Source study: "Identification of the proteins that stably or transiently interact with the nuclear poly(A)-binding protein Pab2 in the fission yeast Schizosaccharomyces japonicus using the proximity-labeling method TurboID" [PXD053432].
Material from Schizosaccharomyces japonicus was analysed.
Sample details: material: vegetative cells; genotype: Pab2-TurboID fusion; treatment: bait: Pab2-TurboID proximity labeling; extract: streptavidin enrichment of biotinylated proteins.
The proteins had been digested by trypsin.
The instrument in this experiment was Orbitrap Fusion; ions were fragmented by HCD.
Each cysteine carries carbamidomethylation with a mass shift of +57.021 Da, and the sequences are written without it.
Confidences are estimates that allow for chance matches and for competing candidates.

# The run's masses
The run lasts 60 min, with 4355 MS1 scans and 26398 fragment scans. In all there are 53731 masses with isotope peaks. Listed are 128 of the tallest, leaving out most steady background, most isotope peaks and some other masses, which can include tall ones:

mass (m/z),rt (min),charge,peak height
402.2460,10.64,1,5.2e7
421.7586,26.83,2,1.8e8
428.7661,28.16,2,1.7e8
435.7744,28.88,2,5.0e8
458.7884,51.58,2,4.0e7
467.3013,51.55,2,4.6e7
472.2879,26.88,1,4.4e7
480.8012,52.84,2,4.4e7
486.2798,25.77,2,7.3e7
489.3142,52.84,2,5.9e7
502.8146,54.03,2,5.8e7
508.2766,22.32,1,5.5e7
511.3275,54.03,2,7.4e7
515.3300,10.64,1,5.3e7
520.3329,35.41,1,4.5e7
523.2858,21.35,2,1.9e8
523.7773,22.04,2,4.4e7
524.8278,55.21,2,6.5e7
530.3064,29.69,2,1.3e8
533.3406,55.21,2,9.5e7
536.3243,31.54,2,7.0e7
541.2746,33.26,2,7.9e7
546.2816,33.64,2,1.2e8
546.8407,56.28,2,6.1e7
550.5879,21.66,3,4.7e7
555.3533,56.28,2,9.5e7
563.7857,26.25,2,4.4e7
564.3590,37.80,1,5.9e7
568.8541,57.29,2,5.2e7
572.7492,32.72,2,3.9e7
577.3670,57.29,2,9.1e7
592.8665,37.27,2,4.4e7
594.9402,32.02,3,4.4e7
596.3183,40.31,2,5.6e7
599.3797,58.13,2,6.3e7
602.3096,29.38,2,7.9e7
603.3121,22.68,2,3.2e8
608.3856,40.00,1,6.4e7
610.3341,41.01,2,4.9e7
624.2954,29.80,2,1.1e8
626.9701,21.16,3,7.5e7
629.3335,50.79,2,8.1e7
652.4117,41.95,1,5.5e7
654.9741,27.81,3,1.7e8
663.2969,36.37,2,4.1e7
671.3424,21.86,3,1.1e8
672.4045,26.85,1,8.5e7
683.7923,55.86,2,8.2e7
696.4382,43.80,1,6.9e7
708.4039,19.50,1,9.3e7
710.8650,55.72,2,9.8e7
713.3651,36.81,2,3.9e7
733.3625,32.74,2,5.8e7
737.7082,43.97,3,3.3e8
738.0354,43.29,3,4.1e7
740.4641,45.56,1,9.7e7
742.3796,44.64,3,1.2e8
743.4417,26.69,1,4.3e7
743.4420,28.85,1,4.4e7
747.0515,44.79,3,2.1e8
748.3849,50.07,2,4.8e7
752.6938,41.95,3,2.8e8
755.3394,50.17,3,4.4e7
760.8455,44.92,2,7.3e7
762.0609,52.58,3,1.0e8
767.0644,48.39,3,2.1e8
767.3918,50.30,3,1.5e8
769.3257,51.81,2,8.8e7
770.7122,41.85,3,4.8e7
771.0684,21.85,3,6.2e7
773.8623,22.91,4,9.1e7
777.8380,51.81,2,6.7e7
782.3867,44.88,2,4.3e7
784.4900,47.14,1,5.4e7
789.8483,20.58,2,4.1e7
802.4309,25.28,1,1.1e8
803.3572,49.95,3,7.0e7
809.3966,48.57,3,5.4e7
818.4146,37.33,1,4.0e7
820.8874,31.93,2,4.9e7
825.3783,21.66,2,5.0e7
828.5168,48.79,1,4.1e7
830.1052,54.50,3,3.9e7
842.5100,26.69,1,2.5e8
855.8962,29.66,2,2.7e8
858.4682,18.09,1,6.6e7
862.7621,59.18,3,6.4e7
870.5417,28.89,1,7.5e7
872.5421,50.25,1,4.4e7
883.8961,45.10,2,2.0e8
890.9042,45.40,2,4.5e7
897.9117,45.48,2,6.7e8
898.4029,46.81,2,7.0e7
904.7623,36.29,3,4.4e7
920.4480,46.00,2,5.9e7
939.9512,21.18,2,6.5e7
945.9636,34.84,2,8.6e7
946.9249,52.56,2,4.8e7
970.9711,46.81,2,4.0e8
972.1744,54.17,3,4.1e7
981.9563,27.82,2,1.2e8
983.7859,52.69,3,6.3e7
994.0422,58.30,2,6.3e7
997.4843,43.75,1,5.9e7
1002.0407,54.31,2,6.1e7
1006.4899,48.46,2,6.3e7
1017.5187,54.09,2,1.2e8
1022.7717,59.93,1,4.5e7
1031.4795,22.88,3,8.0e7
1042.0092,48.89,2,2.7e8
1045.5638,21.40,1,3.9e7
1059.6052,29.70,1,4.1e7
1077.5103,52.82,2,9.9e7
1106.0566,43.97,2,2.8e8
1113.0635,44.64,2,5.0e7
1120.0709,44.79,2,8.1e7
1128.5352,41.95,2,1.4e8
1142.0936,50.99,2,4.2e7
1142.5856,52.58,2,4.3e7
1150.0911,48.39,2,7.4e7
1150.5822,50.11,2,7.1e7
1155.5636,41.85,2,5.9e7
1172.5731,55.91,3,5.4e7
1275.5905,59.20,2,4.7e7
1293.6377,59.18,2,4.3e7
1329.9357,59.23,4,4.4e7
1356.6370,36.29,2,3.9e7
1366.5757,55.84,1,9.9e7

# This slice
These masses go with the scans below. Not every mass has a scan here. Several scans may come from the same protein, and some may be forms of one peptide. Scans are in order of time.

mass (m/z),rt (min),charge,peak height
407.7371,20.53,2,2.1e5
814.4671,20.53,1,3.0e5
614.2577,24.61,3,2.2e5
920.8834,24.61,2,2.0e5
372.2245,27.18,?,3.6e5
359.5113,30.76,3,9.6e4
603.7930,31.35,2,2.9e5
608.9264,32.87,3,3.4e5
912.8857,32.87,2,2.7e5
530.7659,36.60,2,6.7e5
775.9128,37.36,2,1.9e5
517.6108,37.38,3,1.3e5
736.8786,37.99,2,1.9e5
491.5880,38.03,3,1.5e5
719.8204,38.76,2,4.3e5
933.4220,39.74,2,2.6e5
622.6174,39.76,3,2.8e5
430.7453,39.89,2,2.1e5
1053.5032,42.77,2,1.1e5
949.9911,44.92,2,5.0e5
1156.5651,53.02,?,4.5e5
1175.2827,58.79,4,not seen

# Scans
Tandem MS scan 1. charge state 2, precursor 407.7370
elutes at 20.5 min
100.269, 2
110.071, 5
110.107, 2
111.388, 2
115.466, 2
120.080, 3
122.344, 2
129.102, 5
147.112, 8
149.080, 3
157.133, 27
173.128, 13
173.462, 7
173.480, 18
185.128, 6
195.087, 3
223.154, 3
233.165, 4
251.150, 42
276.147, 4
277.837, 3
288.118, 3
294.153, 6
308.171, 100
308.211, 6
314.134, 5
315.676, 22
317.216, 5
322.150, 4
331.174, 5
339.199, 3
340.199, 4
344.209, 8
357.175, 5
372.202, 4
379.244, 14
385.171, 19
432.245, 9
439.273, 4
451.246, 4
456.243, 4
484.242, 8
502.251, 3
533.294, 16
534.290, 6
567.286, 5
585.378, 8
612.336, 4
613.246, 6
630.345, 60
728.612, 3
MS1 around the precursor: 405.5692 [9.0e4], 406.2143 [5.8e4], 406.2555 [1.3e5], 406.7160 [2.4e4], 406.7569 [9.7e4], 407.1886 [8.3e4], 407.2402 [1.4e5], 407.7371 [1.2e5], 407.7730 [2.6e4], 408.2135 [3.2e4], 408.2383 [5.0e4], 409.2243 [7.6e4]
Shortlist:
1. ALPTDAVK (99%)
Identified fragments:
129.102	y1-H2O
147.112	y1
157.133	a2
185.128	b2
288.118	TDA internal
314.134	PTD internal
315.676	y6++
317.216	y3
385.171	PTDA internal
432.245	y4
484.242	PTDAV internal
533.294	y5
612.336	y6-H2O
630.345	y6

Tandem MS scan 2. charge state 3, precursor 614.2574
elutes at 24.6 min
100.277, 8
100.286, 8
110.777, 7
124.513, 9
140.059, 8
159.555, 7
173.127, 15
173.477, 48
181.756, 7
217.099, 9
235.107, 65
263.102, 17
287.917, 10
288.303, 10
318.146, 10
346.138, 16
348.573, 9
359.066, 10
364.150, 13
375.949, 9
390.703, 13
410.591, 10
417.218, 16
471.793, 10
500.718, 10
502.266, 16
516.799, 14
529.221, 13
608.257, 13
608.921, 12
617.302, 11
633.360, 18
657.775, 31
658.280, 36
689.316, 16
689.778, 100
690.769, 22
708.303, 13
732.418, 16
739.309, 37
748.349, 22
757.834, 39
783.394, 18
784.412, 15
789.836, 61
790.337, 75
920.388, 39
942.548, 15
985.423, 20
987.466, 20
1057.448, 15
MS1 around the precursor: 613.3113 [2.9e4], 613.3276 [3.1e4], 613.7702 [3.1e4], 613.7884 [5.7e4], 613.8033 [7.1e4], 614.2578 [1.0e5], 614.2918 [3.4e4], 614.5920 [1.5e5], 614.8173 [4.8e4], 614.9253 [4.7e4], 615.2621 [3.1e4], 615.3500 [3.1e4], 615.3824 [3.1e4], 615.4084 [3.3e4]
Shortlist:
1. DFTVSSM[Oxidation]HGDMDQAQR (99%)
Identified fragments:
235.107	a2
263.102	b2
346.138	b3-H2O
364.150	b3
608.257	prec-H2O+++
617.302	y5
657.775	y12-CH4SO++
658.280	y12-CH4SO++ isotope
689.778	y12++
739.309	y13++
757.834	y14-CH4SO++
789.836	y14++
790.337	y14++ isotope
920.388	y8
1057.448	y9

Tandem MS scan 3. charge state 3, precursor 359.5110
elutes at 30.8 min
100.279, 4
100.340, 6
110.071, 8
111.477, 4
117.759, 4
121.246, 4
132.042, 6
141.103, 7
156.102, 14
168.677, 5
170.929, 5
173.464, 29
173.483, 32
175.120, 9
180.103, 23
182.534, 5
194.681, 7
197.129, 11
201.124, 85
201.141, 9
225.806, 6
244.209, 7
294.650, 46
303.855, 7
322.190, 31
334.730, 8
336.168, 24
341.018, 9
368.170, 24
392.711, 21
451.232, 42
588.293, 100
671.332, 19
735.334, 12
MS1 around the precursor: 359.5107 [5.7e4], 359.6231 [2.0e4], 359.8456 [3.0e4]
Shortlist:
1. DILM[Oxidation]HEFR (99%)
Identified fragments:
110.071	imm. H
175.120	y1
201.124	a2
294.650	y4++
322.190	y2
336.168	y5-CH4SO++
368.170	y5++
451.232	y3
588.293	y4
671.332	y5-CH4SO
735.334	y5

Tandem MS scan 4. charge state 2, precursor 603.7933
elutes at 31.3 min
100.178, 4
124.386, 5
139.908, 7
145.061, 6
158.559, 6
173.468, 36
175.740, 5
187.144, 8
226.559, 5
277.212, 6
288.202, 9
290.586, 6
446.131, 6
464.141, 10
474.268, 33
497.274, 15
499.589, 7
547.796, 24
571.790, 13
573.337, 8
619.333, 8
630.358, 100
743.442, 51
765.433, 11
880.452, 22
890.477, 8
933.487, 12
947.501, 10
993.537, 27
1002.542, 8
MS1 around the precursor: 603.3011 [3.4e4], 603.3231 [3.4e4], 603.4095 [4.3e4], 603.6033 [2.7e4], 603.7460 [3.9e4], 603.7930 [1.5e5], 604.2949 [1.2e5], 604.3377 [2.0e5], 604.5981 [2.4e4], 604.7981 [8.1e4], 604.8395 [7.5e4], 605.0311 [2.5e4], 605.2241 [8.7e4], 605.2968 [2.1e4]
Shortlist:
1. DGSGM[Oxidation]IGVGELR (99%)
Identified fragments:
145.061	a2
288.202	y2
446.131	b5-H2O
464.141	b5
474.268	y4
573.337	y5
630.358	y6
743.442	y7
890.477	y8
947.501	y9

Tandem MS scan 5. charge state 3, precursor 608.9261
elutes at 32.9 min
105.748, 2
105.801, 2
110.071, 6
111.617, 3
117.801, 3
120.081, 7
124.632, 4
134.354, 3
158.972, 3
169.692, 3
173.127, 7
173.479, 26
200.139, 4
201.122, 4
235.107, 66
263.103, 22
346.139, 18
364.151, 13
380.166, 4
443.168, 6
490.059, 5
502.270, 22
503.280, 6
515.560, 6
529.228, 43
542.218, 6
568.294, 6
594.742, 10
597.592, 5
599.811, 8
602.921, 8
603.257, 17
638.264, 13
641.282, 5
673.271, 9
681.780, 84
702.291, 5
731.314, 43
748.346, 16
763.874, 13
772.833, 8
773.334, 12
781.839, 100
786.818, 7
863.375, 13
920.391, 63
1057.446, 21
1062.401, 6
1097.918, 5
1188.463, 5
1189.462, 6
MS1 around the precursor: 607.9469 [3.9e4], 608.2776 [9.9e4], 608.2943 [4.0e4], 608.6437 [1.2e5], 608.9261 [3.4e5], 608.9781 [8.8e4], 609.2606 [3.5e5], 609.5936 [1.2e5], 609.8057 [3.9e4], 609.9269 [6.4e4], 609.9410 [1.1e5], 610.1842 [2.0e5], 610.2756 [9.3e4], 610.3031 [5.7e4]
Against scan 2, this peptide measures about 15.99 Da lighter. Recurring here: that scan's b2, b3, y8 and y9. Shifted by that mass, divided by the ion's charge: scan 2's y12++ to 681.780, y13++ to 731.314, y14++ to 781.839.
Shortlist:
1. DFTVSSMHGDMDQAQR (99%)
Identified fragments:
110.071	imm. H
120.081	imm. F
173.127	TV-CO internal
201.122	TV internal
235.107	a2
263.103	b2
346.139	b3-H2O
364.151	b3
443.168	SSMH internal
502.270	y4
529.228	y9++
602.921	prec-H2O+++
603.257	prec-H2O+++ isotope
638.264	y11++
673.271	y12-NH3++
681.780	y12++
731.314	y13++
748.346	y6
772.833	y14-H2O++
773.334	y14-H2O++ isotope
781.839	y14++
863.375	y7
920.391	y8
1057.446	y9

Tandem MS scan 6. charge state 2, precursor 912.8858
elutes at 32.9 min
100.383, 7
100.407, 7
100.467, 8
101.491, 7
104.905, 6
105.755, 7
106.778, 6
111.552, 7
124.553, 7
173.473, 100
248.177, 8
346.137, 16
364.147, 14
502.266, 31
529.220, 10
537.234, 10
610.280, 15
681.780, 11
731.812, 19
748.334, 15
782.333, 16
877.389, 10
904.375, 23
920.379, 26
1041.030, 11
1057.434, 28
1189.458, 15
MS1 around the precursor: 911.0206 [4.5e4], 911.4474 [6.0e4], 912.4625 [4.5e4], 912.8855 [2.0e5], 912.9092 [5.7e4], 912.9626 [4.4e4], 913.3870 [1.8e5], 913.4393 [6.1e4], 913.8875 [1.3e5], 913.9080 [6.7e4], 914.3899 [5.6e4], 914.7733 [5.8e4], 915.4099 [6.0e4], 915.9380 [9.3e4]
The same neutral mass as scan 5, at another charge and at about the same time. Shared peaks include that scan's b3, y4, y6, y8, y9, y9++ and y12++.
Shortlist:
1. DFTVSSMHGDMDQAQR (90%)
Identified fragments:
346.137	b3-H2O
364.147	b3
502.266	y4
529.220	y9++
681.780	y12++
748.334	y6
920.379	y8
1057.434	y9

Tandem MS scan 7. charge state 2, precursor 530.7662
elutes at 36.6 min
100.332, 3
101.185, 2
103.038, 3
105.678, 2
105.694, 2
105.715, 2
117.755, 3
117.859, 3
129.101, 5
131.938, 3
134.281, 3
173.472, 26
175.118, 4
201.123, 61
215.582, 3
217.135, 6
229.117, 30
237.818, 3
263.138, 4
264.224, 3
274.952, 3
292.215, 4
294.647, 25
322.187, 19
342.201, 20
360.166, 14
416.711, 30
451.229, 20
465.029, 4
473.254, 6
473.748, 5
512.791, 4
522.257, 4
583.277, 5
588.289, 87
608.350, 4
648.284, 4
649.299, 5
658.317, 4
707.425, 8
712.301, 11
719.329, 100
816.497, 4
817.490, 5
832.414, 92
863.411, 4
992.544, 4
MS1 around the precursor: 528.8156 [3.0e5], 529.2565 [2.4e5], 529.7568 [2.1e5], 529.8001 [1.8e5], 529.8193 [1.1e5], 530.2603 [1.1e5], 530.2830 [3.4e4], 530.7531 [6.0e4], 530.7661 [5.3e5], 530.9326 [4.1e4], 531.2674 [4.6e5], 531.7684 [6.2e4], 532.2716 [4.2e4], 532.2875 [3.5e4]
Compared with scan 3, this peptide measures about 15.99 Da lighter. Shared peaks include that scan's y1, y2, y3, y4 and y4++. Moved by the same mass, divided by the ion's charge: that scan's y5 to 719.329, y5++ to 360.166.
Shortlist:
1. DILMHEFR (99%)
Identified fragments:
175.118	y1
201.123	a2
229.117	b2
294.647	y4++
322.187	y2
342.201	b3
360.166	y5++
416.711	y6++
451.229	y3
473.254	y7++
522.257	prec-NH3++
588.289	y4
719.329	y5
832.414	y6

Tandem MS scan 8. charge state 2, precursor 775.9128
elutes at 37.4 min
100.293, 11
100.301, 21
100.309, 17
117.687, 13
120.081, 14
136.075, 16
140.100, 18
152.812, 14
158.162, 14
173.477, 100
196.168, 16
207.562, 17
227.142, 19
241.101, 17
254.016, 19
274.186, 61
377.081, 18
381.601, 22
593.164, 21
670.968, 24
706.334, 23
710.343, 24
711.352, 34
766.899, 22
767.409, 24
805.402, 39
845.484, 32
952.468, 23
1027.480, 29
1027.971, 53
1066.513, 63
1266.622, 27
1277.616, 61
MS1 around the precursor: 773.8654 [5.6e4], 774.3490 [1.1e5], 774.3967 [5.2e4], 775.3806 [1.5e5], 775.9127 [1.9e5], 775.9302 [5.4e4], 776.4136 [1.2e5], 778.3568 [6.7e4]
Shortlist:
1. KGVSINFVTSEDVR (90%)
Identified fragments:
120.081	imm. F
274.186	y2
706.334	y6
766.899	prec-H2O++
805.402	y7
845.484	b8
952.468	y8
1066.513	y9
1266.622	y11

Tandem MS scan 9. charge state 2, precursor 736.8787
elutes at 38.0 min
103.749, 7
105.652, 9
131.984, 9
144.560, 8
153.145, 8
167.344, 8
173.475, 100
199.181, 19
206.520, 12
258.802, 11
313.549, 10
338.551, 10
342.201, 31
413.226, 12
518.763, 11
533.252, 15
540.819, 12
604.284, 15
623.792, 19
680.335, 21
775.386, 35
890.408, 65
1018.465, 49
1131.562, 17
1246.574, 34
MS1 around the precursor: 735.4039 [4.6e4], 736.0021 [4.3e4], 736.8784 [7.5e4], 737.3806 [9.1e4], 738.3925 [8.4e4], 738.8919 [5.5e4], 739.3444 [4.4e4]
Shortlist:
1. ILDLQDNTFTHR (99%)
Identified fragments:
199.181	a2
342.201	b3
413.226	y3
623.792	y10++
680.335	y11++
775.386	y6
890.408	y7
1018.465	y8
1131.562	y9
1246.574	y10

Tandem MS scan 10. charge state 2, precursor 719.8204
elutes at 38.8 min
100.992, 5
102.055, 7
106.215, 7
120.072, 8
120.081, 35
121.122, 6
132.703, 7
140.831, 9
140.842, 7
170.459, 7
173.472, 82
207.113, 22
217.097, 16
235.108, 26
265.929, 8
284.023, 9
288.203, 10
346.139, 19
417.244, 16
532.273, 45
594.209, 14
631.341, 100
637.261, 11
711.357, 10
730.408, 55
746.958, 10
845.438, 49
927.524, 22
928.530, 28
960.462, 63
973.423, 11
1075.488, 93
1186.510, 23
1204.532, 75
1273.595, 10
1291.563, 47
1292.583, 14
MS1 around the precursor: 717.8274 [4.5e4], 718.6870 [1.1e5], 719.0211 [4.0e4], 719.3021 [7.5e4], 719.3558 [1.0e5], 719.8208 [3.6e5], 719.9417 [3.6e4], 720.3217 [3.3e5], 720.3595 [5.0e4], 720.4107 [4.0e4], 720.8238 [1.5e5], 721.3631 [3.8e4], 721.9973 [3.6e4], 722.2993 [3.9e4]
Shortlist:
1. FSEDDDVVDEIR (99%)
Identified fragments:
102.055	imm. E
120.081	imm. F
207.113	a2
217.097	b2-H2O
235.108	b2
288.203	y2
346.139	b3-H2O
417.244	y3
532.273	y4
594.209	b5
631.341	y5
730.408	y6
845.438	y7
960.462	y8
1075.488	y9
1204.532	y10
1291.563	y11

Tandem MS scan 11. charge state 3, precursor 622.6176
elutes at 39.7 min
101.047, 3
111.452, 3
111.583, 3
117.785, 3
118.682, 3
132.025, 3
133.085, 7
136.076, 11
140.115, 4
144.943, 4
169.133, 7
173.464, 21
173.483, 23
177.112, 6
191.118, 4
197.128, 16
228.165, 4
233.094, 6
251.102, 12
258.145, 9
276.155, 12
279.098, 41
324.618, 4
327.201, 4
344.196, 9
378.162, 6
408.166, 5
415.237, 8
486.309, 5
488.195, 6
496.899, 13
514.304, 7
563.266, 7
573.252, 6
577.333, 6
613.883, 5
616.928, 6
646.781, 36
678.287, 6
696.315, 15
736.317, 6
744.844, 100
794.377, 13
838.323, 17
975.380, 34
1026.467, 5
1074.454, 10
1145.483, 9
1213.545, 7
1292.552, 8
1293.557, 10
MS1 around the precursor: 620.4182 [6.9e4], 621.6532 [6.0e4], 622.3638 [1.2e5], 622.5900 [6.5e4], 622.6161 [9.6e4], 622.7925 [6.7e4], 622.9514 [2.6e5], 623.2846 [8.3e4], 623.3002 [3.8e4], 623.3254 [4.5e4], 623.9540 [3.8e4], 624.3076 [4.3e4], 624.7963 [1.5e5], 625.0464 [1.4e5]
Shortlist:
1. YDVPVFAVHCDATDEK (99%)
Identified fragments:
136.076	imm. Y
169.133	VP-CO internal
197.128	VP internal
251.102	a2
258.145	y2-H2O
276.155	y2
279.098	b2
344.196	PVF internal
378.162	b3
488.195	y8++
496.899	y13+++
514.304	PVFAV internal
563.266	y5
573.252	y10++
646.781	y11++
678.287	y6
696.315	y12++
744.844	y13++
794.377	y14++
838.323	y7
975.380	y8
1074.454	y9
1145.483	y10
1292.552	y11
1293.557	y11 isotope

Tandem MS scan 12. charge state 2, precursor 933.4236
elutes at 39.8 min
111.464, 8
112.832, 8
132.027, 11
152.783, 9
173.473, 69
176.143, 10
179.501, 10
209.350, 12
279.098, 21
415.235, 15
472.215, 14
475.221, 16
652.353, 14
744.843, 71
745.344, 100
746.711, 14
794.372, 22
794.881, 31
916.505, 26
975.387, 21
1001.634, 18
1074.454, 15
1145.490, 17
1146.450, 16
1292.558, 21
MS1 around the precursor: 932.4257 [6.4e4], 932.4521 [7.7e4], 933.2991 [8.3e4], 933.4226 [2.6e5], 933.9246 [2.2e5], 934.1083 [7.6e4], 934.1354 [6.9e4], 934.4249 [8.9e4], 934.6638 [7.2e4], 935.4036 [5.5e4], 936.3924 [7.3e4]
Same neutral mass as scan 11, in a different charge state and at about the same time. Recurring here: that scan's b2, y8, y9, y10, y11, y13++ and y14++.
Shortlist:
1. YDVPVFAVHCDATDEK (90%)
Identified fragments:
279.098	b2
415.235	PVFA internal
475.221	b4
744.843	y13++
745.344	y13++ isotope
794.372	y14++
975.387	y8
1074.454	y9
1145.490	y10
1292.558	y11

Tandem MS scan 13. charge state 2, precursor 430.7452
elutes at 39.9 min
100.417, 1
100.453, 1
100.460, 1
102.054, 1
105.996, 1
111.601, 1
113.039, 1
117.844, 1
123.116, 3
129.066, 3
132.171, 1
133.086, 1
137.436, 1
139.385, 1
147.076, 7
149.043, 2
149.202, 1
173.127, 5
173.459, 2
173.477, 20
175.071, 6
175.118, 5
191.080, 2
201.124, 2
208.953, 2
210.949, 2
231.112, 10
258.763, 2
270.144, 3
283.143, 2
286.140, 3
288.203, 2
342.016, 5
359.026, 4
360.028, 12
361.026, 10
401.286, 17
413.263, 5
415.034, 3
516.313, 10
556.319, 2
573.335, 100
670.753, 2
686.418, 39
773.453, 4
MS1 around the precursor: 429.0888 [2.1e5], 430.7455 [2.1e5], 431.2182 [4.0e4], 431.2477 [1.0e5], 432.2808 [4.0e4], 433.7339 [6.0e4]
Shortlist:
1. SSIGDLLR (99%)
Identified fragments:
147.076	a2
173.127	SI-CO internal
175.071	b2
175.118	y1
201.124	SI internal
270.144	b3-H2O
286.140	IGD internal
288.203	y2
401.286	y3
516.313	y4
573.335	y5
686.418	y6
773.453	y7

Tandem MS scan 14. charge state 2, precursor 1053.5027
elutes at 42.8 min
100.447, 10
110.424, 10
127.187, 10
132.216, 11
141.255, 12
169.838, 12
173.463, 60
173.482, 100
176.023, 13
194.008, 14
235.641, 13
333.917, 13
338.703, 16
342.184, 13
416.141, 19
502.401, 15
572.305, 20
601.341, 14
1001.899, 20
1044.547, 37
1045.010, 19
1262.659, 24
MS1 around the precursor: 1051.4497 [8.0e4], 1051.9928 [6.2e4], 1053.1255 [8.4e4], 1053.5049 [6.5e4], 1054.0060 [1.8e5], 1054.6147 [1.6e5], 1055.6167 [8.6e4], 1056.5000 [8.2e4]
Shortlist:
1. DNDAVTEVAFSGNTIGPEAAK (60%)
2. other (40%)
Identified fragments:
416.141	b4
572.305	y6
1044.547	y11
1045.010	prec-NH3++
1262.659	y13

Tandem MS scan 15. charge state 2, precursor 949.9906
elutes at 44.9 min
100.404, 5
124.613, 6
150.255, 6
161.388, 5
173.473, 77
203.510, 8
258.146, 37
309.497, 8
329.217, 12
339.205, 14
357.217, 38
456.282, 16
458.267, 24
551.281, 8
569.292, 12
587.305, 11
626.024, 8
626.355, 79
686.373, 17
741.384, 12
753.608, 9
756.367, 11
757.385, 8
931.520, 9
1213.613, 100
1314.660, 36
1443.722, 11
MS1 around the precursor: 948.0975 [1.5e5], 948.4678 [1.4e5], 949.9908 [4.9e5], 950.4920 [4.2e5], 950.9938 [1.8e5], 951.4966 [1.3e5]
Shortlist:
1. SVAVVETPEFVDPAPDVK (90%)
Identified fragments:
258.146	b3
339.205	b4-H2O
357.217	b4
456.282	b5
458.267	y4
626.355	y6
686.373	b7
741.384	y7
1213.613	y11
1314.660	y12
1443.722	y13

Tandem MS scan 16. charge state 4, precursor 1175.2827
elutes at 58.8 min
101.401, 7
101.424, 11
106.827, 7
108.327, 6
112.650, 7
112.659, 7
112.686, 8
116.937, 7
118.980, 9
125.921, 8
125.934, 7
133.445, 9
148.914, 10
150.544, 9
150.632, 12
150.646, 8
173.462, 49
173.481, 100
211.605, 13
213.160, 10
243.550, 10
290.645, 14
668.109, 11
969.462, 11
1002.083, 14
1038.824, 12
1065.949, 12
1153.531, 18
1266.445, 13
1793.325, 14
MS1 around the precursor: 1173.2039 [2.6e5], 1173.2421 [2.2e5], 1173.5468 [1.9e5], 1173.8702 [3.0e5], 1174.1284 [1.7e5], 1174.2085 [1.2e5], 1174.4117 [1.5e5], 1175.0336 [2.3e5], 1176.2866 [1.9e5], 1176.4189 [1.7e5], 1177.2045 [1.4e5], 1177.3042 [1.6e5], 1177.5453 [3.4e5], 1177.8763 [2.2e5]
Shortlist: unknown

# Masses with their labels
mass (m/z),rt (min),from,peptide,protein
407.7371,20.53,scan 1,ALPTDAVK,tif1
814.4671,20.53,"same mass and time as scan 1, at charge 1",ALPTDAVK,tif1
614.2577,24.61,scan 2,DFTVSSM[Oxidation]HGDMDQAQR,tif1
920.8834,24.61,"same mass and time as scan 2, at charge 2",DFTVSSM[Oxidation]HGDMDQAQR,tif1
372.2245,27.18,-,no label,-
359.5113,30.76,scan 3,DILM[Oxidation]HEFR,tif1
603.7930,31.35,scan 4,DGSGM[Oxidation]IGVGELR,cdc4
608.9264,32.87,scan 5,DFTVSSMHGDMDQAQR,tif1
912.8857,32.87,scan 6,DFTVSSMHGDMDQAQR,tif1
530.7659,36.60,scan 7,DILMHEFR,tif1
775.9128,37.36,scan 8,KGVSINFVTSEDVR,tif1
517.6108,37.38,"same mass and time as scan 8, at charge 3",KGVSINFVTSEDVR,tif1
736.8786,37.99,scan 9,ILDLQDNTFTHR,rna1
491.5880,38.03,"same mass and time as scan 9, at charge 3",ILDLQDNTFTHR,rna1
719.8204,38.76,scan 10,FSEDDDVVDEIR,rna1
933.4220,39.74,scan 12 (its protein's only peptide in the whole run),YDVPVFAVHCDATDEK,Short chain dehydrogenase (B6K8F4) (rests on one peptide)
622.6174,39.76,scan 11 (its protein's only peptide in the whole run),YDVPVFAVHCDATDEK,Short chain dehydrogenase (B6K8F4) (rests on one peptide)
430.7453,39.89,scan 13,SSIGDLLR,cdc4
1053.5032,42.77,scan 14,DNDAVTEVAFSGNTIGPEAAK (uncertain),"rna1, if the peptide is right"
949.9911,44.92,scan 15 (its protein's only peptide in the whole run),SVAVVETPEFVDPAPDVK,rpa34 (rests on one peptide)
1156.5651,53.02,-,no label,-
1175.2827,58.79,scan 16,no label,-

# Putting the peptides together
- Scans 1, 2, 3, 5, 6, 7 and 8: 4 peptides of ATP-dependent RNA helicase eIF4A (tif1, B6K7Q6). These scans cover residues 156-163, 282-305 and 355-368 of its 392 residues.
- Scans 4 and 13: 2 peptides of Myosin II light chain (cdc4, B6JV27). These scans cover residues 26-33 and 89-100 of its 141 residues.
- Scans 9 and 10: 2 peptides of Ran GAP Rna1 (rna1, B6K6R2). These scans cover residues 220-231 and 315-326 of its 378 residues. Scan 14 may belong here too.